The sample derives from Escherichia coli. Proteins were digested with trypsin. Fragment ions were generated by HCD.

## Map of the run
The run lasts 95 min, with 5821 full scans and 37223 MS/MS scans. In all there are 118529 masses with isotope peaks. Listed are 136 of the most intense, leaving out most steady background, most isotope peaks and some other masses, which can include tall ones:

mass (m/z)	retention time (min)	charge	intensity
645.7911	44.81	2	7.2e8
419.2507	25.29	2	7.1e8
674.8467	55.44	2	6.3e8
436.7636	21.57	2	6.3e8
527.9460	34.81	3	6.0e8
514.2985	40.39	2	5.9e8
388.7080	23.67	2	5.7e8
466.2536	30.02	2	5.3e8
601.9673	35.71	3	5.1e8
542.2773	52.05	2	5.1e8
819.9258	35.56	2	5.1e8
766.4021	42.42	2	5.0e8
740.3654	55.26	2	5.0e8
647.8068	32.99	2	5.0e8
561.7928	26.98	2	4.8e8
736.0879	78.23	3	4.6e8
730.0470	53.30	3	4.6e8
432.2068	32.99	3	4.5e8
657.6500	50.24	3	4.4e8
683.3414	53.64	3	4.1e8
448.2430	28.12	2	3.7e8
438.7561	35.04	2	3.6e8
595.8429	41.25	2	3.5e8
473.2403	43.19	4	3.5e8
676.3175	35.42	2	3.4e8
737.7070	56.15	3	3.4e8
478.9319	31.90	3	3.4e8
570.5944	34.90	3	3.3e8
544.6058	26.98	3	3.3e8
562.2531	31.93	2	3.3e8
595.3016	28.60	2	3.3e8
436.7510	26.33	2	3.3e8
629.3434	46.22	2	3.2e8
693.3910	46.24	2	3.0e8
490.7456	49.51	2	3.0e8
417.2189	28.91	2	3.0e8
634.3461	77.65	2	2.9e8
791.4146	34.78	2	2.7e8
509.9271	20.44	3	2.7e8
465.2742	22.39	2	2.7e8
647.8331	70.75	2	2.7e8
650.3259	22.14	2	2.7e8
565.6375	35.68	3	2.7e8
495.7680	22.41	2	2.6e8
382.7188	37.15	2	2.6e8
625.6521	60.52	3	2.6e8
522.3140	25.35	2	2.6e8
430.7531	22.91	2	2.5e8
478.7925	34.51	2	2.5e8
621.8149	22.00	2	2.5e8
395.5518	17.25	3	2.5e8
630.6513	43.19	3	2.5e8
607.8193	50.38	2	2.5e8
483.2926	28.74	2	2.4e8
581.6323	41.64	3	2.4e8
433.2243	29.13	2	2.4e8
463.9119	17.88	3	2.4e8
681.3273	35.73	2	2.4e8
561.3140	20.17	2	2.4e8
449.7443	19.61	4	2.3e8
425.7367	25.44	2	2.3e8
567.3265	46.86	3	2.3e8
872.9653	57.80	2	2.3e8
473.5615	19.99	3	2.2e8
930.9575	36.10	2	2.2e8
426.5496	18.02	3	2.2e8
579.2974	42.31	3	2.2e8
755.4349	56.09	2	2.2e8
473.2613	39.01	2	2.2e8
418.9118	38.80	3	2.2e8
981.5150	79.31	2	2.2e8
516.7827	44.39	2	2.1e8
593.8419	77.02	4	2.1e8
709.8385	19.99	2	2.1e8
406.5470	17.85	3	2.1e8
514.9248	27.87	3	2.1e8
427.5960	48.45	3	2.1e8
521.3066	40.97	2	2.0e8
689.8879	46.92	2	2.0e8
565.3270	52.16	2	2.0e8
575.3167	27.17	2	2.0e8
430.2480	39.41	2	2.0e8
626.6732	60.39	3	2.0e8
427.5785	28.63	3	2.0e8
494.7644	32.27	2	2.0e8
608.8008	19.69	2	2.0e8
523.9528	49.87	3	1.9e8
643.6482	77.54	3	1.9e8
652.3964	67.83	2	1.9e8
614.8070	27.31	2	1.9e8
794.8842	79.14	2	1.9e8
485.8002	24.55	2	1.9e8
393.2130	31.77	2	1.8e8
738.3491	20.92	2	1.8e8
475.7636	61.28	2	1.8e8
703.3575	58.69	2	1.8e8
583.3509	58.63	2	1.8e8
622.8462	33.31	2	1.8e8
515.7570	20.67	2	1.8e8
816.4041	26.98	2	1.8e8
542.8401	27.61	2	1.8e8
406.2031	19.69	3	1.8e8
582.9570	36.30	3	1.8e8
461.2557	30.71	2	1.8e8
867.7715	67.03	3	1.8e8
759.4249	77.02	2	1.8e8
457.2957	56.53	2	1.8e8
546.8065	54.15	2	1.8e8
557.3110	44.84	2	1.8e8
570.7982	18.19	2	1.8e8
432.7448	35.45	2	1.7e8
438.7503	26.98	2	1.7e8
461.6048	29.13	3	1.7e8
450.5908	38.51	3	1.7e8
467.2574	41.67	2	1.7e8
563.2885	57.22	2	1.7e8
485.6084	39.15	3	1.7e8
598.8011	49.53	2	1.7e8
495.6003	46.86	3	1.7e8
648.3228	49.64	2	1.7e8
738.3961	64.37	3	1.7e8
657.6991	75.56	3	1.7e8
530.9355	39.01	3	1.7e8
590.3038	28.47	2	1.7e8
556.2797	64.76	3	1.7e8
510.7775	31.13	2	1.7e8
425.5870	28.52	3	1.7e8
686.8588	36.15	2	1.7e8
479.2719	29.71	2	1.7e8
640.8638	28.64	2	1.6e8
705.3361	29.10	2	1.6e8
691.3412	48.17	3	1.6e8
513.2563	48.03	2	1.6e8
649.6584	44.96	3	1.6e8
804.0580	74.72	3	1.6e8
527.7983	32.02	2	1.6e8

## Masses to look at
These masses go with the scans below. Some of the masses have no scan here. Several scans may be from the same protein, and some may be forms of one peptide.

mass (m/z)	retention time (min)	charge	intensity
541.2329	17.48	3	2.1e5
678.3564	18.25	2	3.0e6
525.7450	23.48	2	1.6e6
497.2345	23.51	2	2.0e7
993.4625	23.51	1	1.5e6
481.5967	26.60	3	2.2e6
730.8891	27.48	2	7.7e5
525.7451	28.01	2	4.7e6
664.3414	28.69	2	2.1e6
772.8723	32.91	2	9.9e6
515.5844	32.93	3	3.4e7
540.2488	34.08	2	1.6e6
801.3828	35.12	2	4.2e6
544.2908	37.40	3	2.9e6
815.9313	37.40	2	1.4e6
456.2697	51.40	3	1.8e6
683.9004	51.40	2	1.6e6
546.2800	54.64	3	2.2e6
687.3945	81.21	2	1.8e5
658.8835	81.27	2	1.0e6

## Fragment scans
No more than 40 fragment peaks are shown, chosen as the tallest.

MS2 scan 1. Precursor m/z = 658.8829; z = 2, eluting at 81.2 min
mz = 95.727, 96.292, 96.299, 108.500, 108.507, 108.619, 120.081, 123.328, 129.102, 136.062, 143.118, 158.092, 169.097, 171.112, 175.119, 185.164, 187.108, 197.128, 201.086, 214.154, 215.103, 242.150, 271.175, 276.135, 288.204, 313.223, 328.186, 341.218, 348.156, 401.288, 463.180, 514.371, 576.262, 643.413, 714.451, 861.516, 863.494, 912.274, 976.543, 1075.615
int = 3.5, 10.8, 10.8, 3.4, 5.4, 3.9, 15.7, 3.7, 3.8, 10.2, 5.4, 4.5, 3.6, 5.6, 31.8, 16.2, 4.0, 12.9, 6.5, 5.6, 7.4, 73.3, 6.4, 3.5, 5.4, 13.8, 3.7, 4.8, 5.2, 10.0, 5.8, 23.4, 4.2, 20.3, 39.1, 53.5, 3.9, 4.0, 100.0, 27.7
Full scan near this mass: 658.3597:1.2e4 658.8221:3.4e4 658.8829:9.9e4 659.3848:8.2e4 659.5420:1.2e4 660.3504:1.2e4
Sequence: AGLVDFAELLLR
Assignment confidence: 0.99
Alternative assignments: none
Source protein: DNA helicase II (uvrD, P03018)
Interpreted peaks: 175.119 y1, 288.204 y2, 401.288 y3, 514.371 y4, 643.413 y5, 714.451 y6, 861.516 y7, 976.543 y8, 1075.615 y9, 242.150 b3, 341.218 b4, 158.092 y1-NH3, 271.175 y2-NH3, 214.154 a3, 313.223 a4, 143.118 GL-CO internal, 171.112 GL internal, 187.108 VD-CO internal, 201.086 AE internal, 215.103 VD internal, 328.186 LVD internal, 348.156 FAE internal, 463.180 DFAE internal, 120.081 imm(F)

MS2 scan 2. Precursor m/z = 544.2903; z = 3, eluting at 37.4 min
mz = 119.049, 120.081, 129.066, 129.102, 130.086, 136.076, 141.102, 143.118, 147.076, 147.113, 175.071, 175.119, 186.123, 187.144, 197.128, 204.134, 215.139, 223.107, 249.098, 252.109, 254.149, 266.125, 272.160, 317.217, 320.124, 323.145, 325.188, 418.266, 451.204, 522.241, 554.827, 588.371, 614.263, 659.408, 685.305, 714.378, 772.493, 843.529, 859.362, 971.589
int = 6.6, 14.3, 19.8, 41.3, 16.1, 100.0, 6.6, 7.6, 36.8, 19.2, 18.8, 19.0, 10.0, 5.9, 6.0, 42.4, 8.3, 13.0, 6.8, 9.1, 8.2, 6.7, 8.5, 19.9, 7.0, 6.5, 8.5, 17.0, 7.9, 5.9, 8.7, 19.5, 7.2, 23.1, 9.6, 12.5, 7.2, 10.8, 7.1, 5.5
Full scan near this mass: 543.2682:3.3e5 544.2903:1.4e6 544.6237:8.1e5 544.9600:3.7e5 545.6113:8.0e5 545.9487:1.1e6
Sequence: SSYANHQALAGLTLGK
Assignment confidence: 0.99
Alternative assignments: none
Source protein: NADPH-dependent 7-cyano-7-deazaguanine reductase (queF, Q8X6S9)
Interpreted peaks: 147.113 y1, 204.134 y2, 317.217 y3, 418.266 y4, 588.371 y6, 659.408 y7, 772.493 y8, 843.529 y9, 971.589 y10, 554.827 y11(2+), 175.071 b2, 859.362 b8, 129.102 y1-H2O, 130.086 y1-NH3, 186.123 y2-H2O, 320.124 b3-H2O, 147.076 a2, 129.066 AG internal, 187.144 LT-CO internal, 197.128 LT-H2O internal, 215.139 LT internal, 252.109 NH internal, 254.149 GLT-H2O internal, 266.125 HQ internal, 272.160 GLT internal, 323.145 ANH internal, 451.204 ANHQ internal, 136.076 imm(Y)

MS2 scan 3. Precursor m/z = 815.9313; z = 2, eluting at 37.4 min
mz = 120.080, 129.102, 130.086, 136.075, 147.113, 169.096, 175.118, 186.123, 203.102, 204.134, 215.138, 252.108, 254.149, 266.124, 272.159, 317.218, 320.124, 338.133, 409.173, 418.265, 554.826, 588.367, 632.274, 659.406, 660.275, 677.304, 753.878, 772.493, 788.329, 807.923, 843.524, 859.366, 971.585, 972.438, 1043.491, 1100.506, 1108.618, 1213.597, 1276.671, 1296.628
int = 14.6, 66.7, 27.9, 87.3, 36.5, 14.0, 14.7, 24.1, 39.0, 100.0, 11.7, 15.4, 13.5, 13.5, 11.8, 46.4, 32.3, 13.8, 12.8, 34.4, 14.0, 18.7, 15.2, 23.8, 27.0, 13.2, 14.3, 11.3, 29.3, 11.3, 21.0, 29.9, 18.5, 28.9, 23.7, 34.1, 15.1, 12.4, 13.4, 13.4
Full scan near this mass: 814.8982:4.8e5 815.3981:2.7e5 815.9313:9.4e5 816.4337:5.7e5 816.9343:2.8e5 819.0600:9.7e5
The same neutral mass as scan 2, in a different charge state and at about the same time. Shared peaks include scan 2's y3, y4, y6, y7, y8, y9, y10 and y11(2+).
Sequence: SSYANHQALAGLTLGK
Assignment confidence: 0.99
Alternative assignments: none
Source protein: NADPH-dependent 7-cyano-7-deazaguanine reductase (queF, Q8X6S9)
Interpreted peaks: 147.113 y1, 204.134 y2, 317.218 y3, 418.265 y4, 588.367 y6, 659.406 y7, 772.493 y8, 843.524 y9, 971.585 y10, 554.826 y11(2+), 338.133 b3, 409.173 b4, 660.275 b6, 788.329 b7, 859.366 b8, 1043.491 b10, 1100.506 b11, 1213.597 b12, 129.102 y1-H2O, 130.086 y1-NH3, 186.123 y2-H2O, 320.124 b3-H2O, 1296.628 b13-H2O, 632.274 a6, 215.138 LT internal, 252.108 NH internal, 254.149 GLT-H2O internal, 266.124 HQ internal, 272.159 GLT internal, 136.075 imm(Y)

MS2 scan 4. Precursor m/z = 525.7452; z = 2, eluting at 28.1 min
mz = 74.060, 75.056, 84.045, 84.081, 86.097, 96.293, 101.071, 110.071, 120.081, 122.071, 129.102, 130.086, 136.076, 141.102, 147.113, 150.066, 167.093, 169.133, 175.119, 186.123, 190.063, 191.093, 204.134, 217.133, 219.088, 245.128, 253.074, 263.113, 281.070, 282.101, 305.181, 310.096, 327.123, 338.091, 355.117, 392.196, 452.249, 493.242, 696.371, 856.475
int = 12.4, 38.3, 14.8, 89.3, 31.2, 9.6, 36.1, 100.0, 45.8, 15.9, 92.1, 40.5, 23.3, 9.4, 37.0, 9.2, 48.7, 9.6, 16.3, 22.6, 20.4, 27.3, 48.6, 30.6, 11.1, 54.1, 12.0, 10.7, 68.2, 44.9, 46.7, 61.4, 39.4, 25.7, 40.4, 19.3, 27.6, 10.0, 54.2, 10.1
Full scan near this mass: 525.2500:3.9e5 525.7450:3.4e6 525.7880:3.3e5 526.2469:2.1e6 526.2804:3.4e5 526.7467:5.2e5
Sequence: (+57.02)-C(+57.02)HPFFTGK
Assignment confidence: 0.55
Alternative assignments: C(+57.02)H(+57.02)PFFTGK 0.35
The fragments leave the site open.
Source protein: Large ribosomal subunit protein bL31 (rpmE, P0A7N0)
Interpreted peaks (top candidate): 147.113 y1, 204.134 y2, 305.181 y3, 452.249 y4, 696.371 y6, 355.117 b2, 129.102 y1-H2O, 130.086 y1-NH3, 186.123 y2-H2O, 190.063 a1, 327.123 a2, 392.196 PFF internal, 493.242 PFFT internal, 74.060 imm(T), 84.081 imm(K-NH3), 110.071 imm(H), 120.081 imm(F)

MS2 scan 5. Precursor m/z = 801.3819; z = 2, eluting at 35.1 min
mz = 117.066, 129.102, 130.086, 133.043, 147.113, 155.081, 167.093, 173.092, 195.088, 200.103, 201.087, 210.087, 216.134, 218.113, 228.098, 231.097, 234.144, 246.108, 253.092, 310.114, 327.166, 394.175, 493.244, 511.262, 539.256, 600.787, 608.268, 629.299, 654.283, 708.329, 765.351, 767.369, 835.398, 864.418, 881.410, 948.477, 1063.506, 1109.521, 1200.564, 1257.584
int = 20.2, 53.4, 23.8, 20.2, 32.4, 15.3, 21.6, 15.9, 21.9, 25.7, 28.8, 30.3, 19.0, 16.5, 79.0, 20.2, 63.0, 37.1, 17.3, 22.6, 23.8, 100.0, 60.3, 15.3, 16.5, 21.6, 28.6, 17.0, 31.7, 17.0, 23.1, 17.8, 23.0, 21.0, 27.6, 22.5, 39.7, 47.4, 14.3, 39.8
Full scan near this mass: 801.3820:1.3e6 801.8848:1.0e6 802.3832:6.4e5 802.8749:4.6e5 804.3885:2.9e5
Sequence: (+57.02)-STVGHDLNLDVC(+57.02)SK
Assignment confidence: 0.70
Alternative assignments: other 0.30
Source protein: Large ribosomal subunit protein bL31 (rpmE, P0A7N0), if the peptide is right
Interpreted peaks: 147.113 y1, 234.144 y2, 394.175 y3, 493.244 y4, 608.268 y5, 835.398 y7, 948.477 y8, 1063.506 y9, 1200.564 y10, 600.787 y10(2+), 1257.584 y11, 629.299 y11(2+), 246.108 b2, 539.256 b5, 654.283 b6, 767.369 b7, 881.410 b8, 1109.521 b10, 129.102 y1-H2O, 130.086 y1-NH3, 216.134 y2-H2O, 228.098 b2-H2O, 327.166 b3-H2O, 117.066 a1, 218.113 a2, 511.262 a5, 167.093 GH-CO internal, 195.088 GH internal, 253.092 HD internal, 310.114 GHD internal, 133.043 imm(C(cam))

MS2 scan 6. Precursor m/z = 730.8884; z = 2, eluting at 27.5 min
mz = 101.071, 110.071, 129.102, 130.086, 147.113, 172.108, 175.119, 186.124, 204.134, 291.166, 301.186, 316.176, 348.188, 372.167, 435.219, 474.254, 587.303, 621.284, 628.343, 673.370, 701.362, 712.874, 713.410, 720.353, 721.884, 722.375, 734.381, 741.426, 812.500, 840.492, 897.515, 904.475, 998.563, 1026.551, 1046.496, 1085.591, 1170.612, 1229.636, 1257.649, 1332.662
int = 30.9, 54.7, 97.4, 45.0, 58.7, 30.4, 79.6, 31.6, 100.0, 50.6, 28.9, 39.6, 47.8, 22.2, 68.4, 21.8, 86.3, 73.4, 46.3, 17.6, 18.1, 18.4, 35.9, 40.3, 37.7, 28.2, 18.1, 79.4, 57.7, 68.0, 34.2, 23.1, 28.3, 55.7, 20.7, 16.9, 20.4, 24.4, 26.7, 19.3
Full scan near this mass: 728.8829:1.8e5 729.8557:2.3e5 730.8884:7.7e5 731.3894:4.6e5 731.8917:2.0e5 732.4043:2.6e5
Sequence: RGETIALVGESGSGK
Assignment confidence: 0.50
Alternative assignments: RGETLAIVGESGSGK 0.50
The I/L forms fit the peaks equally well.
Source protein: Uncharacterized ABC transporter ATP-binding protein YbbA (ybbA, P0A9T9) (or a close relative)
Interpreted peaks (top candidate): 147.113 y1, 204.134 y2, 291.166 y3, 348.188 y4, 435.219 y5, 621.284 y7, 720.353 y8, 904.475 y10, 628.343 b6, 741.426 b7, 840.492 b8, 897.515 b9, 1026.551 b10, 1170.612 b12, 1257.649 b13, 129.102 y1-H2O, 130.086 y1-NH3, 186.124 y2-H2O, 1229.636 y13-H2O, 812.500 a8, 998.563 a10, 721.884 parent-H2O(2+), 722.375 parent-NH3(2+)

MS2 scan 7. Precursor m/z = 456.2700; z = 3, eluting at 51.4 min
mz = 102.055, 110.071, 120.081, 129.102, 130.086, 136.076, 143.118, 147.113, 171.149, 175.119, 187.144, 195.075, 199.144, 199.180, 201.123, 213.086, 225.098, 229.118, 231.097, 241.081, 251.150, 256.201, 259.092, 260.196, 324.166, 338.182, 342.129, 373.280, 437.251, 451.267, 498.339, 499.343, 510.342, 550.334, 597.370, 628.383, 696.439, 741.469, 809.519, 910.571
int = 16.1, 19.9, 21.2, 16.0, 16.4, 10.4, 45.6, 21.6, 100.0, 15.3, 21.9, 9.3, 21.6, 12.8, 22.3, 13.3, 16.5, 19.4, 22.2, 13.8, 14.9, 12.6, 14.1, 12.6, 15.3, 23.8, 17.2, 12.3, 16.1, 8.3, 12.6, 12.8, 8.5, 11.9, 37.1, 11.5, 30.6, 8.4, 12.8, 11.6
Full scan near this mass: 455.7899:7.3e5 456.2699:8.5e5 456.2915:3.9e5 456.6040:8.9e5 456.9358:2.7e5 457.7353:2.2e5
Sequence: VVEETLVSHLLK
Assignment confidence: 0.99
Alternative assignments: none
Source protein: NADPH-dependent 7-cyano-7-deazaguanine reductase (queF, Q8X6S9)
Interpreted peaks: 147.113 y1, 260.196 y2, 373.280 y3, 187.144 y3(2+), 510.342 y4, 597.370 y5, 696.439 y6, 809.519 y7, 910.571 y8, 199.144 b2, 129.102 y1-H2O, 130.086 y1-NH3, 171.149 a2, 201.123 VE-CO internal, 213.086 ET-H2O internal, 225.098 SH internal, 229.118 VE internal, 231.097 ET internal, 241.081 EE-H2O internal, 251.150 HL internal, 259.092 EE internal, 324.166 VSH internal, 338.182 SHL internal, 437.251 LVSH internal, 451.267 SHLL internal, 102.055 imm(E), 110.071 imm(H)

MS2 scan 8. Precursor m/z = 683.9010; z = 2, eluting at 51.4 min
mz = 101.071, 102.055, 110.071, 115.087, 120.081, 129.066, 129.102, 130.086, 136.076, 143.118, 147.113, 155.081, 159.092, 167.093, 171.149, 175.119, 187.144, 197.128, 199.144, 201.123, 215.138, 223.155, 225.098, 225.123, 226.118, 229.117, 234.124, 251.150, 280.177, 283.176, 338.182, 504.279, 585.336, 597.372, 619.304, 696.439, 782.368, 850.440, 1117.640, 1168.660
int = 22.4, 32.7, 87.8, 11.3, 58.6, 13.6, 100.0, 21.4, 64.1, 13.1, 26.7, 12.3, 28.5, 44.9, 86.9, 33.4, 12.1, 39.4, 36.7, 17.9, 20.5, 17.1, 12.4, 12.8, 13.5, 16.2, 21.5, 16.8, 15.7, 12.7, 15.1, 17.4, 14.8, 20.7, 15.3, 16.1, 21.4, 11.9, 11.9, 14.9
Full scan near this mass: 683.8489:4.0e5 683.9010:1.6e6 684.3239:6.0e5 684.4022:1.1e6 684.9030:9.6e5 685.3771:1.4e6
Same neutral mass as scan 7, at another charge and at about the same time. Shared peaks include that scan's b2, y1, y5 and y6.
Sequence: VVEETLVSHLLK
Assignment confidence: 0.90
Alternative assignments: none
Source protein: NADPH-dependent 7-cyano-7-deazaguanine reductase (queF, Q8X6S9)
Interpreted peaks: 147.113 y1, 597.372 y5, 696.439 y6, 1168.660 y10, 199.144 b2, 129.102 y1-H2O, 130.086 y1-NH3, 171.149 a2, 338.182 SHL internal, 102.055 imm(E), 110.071 imm(H)

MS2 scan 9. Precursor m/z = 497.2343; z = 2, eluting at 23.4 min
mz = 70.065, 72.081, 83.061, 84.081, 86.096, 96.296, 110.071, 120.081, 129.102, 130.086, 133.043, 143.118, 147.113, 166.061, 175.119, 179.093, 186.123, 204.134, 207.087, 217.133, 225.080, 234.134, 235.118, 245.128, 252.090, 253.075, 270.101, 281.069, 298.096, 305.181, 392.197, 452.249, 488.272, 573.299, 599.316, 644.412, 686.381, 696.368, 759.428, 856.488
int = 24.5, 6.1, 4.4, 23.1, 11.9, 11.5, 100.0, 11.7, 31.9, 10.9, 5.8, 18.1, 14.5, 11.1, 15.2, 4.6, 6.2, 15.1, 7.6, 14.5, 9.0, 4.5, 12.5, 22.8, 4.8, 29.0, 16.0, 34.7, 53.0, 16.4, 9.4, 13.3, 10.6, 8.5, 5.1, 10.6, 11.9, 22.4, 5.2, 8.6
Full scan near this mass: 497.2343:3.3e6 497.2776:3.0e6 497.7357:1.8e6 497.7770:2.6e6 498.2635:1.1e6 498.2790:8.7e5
Sequence: C(+57.02)HPFFTGK
Assignment confidence: 0.99
Alternative assignments: none
Source protein: Large ribosomal subunit protein bL31 (rpmE, P0A7N0)
Interpreted peaks: 147.113 y1, 204.134 y2, 305.181 y3, 452.249 y4, 599.316 y5, 696.368 y6, 298.096 b2, 129.102 y1-H2O, 130.086 y1-NH3, 186.123 y2-H2O, 133.043 a1, 270.101 a2, 217.133 PF-CO internal, 235.118 HP internal, 245.128 PF internal, 392.197 PFF internal, 70.065 imm(P), 84.081 imm(K-NH3), 110.071 imm(H), 120.081 imm(F)

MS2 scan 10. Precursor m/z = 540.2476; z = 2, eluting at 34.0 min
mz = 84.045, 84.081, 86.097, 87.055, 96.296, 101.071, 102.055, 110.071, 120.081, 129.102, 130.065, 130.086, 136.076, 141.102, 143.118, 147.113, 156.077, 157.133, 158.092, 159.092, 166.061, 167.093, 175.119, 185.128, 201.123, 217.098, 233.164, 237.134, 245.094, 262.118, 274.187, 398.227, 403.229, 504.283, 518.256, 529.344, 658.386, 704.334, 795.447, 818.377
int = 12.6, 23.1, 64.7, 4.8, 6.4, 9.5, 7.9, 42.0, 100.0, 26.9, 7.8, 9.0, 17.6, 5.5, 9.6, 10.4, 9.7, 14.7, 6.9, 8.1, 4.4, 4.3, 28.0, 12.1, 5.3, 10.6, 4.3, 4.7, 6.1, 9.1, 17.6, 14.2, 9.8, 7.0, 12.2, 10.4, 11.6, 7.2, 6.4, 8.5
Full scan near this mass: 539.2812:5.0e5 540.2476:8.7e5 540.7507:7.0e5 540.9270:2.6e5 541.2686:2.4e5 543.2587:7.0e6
Sequence: FNNWDEVR
Assignment confidence: 0.99
Alternative assignments: none
Source protein: NADPH-dependent 7-cyano-7-deazaguanine reductase (queF, Q8X6S9)
Interpreted peaks: 175.119 y1, 274.187 y2, 403.229 y3, 518.256 y4, 704.334 y5, 818.377 y6, 262.118 b2, 158.092 y1-NH3, 245.094 b2-NH3, 84.045 imm(E-H2O), 87.055 imm(N), 102.055 imm(E), 120.081 imm(F), 159.092 imm(W)

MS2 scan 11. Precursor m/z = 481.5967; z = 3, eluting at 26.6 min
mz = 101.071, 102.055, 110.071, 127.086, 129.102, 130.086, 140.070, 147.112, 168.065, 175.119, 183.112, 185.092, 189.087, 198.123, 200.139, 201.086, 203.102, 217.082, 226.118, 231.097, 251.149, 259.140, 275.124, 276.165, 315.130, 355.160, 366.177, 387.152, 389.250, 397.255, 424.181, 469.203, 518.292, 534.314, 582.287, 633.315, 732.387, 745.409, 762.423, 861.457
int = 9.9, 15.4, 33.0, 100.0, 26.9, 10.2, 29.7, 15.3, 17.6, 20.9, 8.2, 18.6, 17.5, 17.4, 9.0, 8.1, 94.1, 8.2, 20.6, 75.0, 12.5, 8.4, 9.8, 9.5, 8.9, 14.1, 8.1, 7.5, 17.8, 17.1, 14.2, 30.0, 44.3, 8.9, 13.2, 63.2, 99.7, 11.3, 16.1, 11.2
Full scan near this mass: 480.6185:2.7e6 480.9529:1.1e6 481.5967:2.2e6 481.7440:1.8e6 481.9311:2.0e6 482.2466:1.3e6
Sequence: (+57.02)-PAENIVEVHHLK
Assignment confidence: 0.65
Alternative assignments: other 0.35
Source protein: Uncharacterized ABC transporter ATP-binding protein YbbA (ybbA, P0A9T9), if the peptide is right
Interpreted peaks: 147.112 y1, 397.255 y3, 534.314 y4, 762.423 y6, 226.118 b2, 355.160 b3, 469.203 b4, 582.287 b5, 129.102 y1-H2O, 130.086 y1-NH3, 127.086 a1, 198.123 a2, 315.130 AEN internal, 366.177 EVH internal, 102.055 imm(E), 110.071 imm(H)

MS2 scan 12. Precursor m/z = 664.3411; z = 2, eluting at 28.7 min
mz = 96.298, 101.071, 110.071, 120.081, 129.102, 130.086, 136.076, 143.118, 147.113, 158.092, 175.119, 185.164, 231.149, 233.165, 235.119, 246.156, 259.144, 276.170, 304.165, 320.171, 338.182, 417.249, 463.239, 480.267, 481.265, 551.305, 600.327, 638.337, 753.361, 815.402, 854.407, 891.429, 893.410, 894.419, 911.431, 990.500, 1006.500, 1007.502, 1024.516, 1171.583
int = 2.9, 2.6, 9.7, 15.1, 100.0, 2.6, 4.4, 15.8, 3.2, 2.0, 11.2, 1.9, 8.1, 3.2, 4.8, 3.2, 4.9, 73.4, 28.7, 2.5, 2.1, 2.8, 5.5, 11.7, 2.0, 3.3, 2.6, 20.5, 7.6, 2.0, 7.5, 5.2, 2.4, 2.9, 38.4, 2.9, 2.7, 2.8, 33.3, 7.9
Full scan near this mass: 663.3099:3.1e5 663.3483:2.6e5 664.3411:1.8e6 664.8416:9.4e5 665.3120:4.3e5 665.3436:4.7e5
Sequence: ISHVSVSQWER
Assignment confidence: 0.90
Alternative assignments: none
Source protein: HTH-type transcriptional regulator DicA (dicA, P06966)
Interpreted peaks: 175.119 y1, 304.165 y2, 891.429 y7, 990.500 y8, 338.182 b3, 1024.516 b9, 158.092 y1-NH3, 320.171 b3-H2O, 1006.500 b9-H2O, 1007.502 b9-NH3, 101.071 imm(Q), 110.071 imm(H)

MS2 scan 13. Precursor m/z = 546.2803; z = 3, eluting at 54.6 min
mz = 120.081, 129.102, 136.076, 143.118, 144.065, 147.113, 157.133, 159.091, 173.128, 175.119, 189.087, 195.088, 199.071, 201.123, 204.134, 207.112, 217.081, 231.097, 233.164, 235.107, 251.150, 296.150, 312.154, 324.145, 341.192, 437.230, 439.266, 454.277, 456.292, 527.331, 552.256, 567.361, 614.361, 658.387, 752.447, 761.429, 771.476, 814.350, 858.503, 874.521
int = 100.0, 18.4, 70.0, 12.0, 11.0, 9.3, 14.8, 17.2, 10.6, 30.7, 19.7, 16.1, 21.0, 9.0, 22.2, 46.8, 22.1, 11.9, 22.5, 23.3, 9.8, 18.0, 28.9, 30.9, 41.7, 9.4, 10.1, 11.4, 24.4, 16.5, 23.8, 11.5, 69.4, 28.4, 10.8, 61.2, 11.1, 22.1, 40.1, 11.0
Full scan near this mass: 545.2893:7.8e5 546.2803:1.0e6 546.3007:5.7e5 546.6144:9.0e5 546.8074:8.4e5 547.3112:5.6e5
Sequence: HWIDFDAGQLIHGK
Assignment confidence: 0.99
Alternative assignments: none
Source protein: Altronate dehydratase (uxaA, P42604)
Interpreted peaks: 147.113 y1, 204.134 y2, 341.192 y3, 454.277 y4, 567.361 y5, 752.447 y7, 324.145 b2, 437.230 b3, 552.256 b4, 814.350 b6, 129.102 y1-H2O, 296.150 a2, 120.081 imm(F), 159.091 imm(W)

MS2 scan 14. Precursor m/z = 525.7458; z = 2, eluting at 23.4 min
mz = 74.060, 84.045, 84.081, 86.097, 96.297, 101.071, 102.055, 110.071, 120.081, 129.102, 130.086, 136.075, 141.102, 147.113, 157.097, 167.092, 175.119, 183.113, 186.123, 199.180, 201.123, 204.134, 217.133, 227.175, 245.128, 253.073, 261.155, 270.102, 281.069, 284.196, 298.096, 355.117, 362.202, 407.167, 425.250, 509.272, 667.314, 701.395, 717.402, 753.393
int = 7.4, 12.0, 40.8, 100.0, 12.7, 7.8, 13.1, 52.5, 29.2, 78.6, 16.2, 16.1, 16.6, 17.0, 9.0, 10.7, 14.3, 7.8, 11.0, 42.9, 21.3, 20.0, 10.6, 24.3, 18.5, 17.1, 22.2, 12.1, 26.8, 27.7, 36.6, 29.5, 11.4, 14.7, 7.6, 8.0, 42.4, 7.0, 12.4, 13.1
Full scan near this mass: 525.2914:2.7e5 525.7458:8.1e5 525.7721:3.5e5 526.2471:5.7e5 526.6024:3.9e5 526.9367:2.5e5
Sequence: unidentified

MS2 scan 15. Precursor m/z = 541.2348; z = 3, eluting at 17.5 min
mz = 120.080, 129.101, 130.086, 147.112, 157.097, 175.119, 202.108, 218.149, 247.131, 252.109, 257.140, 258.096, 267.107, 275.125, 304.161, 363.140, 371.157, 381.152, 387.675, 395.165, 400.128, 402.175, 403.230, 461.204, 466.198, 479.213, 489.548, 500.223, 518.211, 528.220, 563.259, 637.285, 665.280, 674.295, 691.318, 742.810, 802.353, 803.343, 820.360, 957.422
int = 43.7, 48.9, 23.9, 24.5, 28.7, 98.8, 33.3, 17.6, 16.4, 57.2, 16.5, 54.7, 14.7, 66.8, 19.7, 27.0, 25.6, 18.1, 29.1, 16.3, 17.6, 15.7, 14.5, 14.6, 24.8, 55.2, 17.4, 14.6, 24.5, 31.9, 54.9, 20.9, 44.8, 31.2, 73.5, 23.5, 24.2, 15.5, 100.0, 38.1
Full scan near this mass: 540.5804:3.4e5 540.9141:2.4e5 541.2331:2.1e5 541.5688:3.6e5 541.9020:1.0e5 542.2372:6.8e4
Sequence: HHNEFHEQC(+57.02)VER
Assignment confidence: 0.99
Alternative assignments: none
Source protein: NADPH-dependent 7-cyano-7-deazaguanine reductase (queF, Q8X6S9)
Interpreted peaks: 175.119 y1, 304.161 y2, 403.230 y3, 563.259 y4, 691.318 y5, 820.360 y6, 957.422 y7, 479.213 y7(2+), 674.295 y10(2+), 742.810 y11(2+), 275.125 b2, 518.211 b4, 665.280 b5, 466.198 b7(2+), 803.343 y6-NH3, 402.175 y6-NH3(2+), 371.157 b3-H2O, 247.131 a2, 637.285 a5, 252.109 HN internal, 267.107 HE internal, 363.140 HNE-H2O internal, 381.152 HNE internal, 395.165 HEQ internal, 528.220 HNEF internal, 120.080 imm(F)

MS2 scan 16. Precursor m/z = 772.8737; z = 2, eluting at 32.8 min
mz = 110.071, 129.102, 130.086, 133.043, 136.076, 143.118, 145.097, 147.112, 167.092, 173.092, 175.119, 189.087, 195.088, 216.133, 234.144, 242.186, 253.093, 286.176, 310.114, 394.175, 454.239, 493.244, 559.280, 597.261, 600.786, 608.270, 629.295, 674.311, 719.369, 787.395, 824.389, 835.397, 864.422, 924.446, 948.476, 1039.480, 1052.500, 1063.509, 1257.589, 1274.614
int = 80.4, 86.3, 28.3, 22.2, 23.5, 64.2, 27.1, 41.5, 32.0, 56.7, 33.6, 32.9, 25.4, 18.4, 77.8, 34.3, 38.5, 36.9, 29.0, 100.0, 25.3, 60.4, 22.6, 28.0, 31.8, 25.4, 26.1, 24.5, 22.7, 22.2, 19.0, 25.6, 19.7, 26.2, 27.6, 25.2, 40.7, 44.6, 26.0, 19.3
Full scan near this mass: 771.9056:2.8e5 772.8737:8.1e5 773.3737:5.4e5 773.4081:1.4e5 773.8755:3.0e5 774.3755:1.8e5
Sequence: STVGHDLNLDVC(+57.02)SK
Assignment confidence: 0.99
Alternative assignments: none
Source protein: Large ribosomal subunit protein bL31 (rpmE, P0A7N0)
Interpreted peaks: 147.112 y1, 234.144 y2, 394.175 y3, 493.244 y4, 608.270 y5, 835.397 y7, 948.476 y8, 1063.509 y9, 600.786 y10(2+), 1257.589 y11, 629.295 y11(2+), 189.087 b2, 597.261 b6, 824.389 b8, 1052.500 b10, 129.102 y1-H2O, 130.086 y1-NH3, 216.133 y2-H2O, 167.092 GH-CO internal, 195.088 GH internal, 253.093 HD internal, 310.114 GHD internal, 110.071 imm(H), 133.043 imm(C(cam))

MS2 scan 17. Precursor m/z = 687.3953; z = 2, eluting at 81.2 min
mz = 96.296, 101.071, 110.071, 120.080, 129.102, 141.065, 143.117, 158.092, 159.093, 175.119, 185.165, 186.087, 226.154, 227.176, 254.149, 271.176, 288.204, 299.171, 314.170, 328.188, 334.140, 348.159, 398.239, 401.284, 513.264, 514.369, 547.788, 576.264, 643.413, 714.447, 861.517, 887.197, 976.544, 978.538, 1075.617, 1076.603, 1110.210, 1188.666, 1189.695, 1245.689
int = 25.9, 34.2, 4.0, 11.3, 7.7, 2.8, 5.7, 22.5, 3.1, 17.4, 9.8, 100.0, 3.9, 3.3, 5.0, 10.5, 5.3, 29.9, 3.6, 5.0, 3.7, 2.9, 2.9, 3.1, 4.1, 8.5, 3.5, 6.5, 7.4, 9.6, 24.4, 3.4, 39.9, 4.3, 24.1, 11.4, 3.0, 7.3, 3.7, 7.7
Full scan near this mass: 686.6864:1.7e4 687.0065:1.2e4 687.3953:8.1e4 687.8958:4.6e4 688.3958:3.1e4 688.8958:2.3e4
Relative to scan 1, the neutral mass is about 57.02 Da heavier. Recurring here: scan 1's y2, y3, y4, y5, y6, y7, y8 and y9. Moved by the same mass: that scan's b3 to 299.171, b4 to 398.239.
Sequence: (+57.02)-AGLVDFAELLLR
Assignment confidence: 0.70
Alternative assignments: other 0.30
Source protein: DNA helicase II (uvrD, P03018), if the peptide is right
Interpreted peaks: 175.119 y1, 288.204 y2, 401.284 y3, 514.369 y4, 643.413 y5, 714.447 y6, 861.517 y7, 976.544 y8, 1075.617 y9, 186.087 b2, 299.171 b3, 398.239 b4, 513.264 b5, 101.071 a1, 158.092 a2, 271.176 a3, 227.176 LL internal, 314.170 AEL internal, 328.188 LVD internal, 334.140 DFA internal, 120.080 imm(F)

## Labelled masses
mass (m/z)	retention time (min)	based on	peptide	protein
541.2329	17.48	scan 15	HHNEFHEQC(+57.02)VER	queF
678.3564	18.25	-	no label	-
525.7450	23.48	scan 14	no label	-
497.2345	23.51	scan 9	C(+57.02)HPFFTGK	rpmE
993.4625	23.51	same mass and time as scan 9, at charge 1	C(+57.02)HPFFTGK	rpmE
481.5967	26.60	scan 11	(+57.02)-PAENIVEVHHLK (uncertain)	ybbA, if the peptide is right
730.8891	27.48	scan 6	RGETIALVGESGSGK (I or L uncertain)	ybbA (or a close relative)
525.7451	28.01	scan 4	(+57.02)-C(+57.02)HPFFTGK (site uncertain)	rpmE
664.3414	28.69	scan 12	ISHVSVSQWER	dicA
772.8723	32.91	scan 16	STVGHDLNLDVC(+57.02)SK	rpmE
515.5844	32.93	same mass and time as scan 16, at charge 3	STVGHDLNLDVC(+57.02)SK	rpmE
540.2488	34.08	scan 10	FNNWDEVR	queF
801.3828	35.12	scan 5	(+57.02)-STVGHDLNLDVC(+57.02)SK (uncertain)	rpmE, if the peptide is right
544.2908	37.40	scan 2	SSYANHQALAGLTLGK	queF
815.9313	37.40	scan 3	SSYANHQALAGLTLGK	queF
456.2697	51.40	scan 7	VVEETLVSHLLK	queF
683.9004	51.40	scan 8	VVEETLVSHLLK	queF
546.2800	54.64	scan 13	HWIDFDAGQLIHGK	uxaA
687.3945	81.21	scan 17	(+57.02)-AGLVDFAELLLR (uncertain)	uvrD, if the peptide is right
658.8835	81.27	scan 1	AGLVDFAELLLR	uvrD

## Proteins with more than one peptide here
- Scans 2, 3, 7, 8, 10 and 15: 4 peptides of NADPH-dependent 7-cyano-7-deazaguanine reductase (queF, Q8X6S9). These scans cover residues 2-17, 105-112, 176-187 and 224-235 of its 282 residues.
- Scans 4, 9 and 16: 2 peptides of Large ribosomal subunit protein bL31 (rpmE, P0A7N0). These scans cover residues 26-47 of its 70 residues. Scan 5 may belong here too.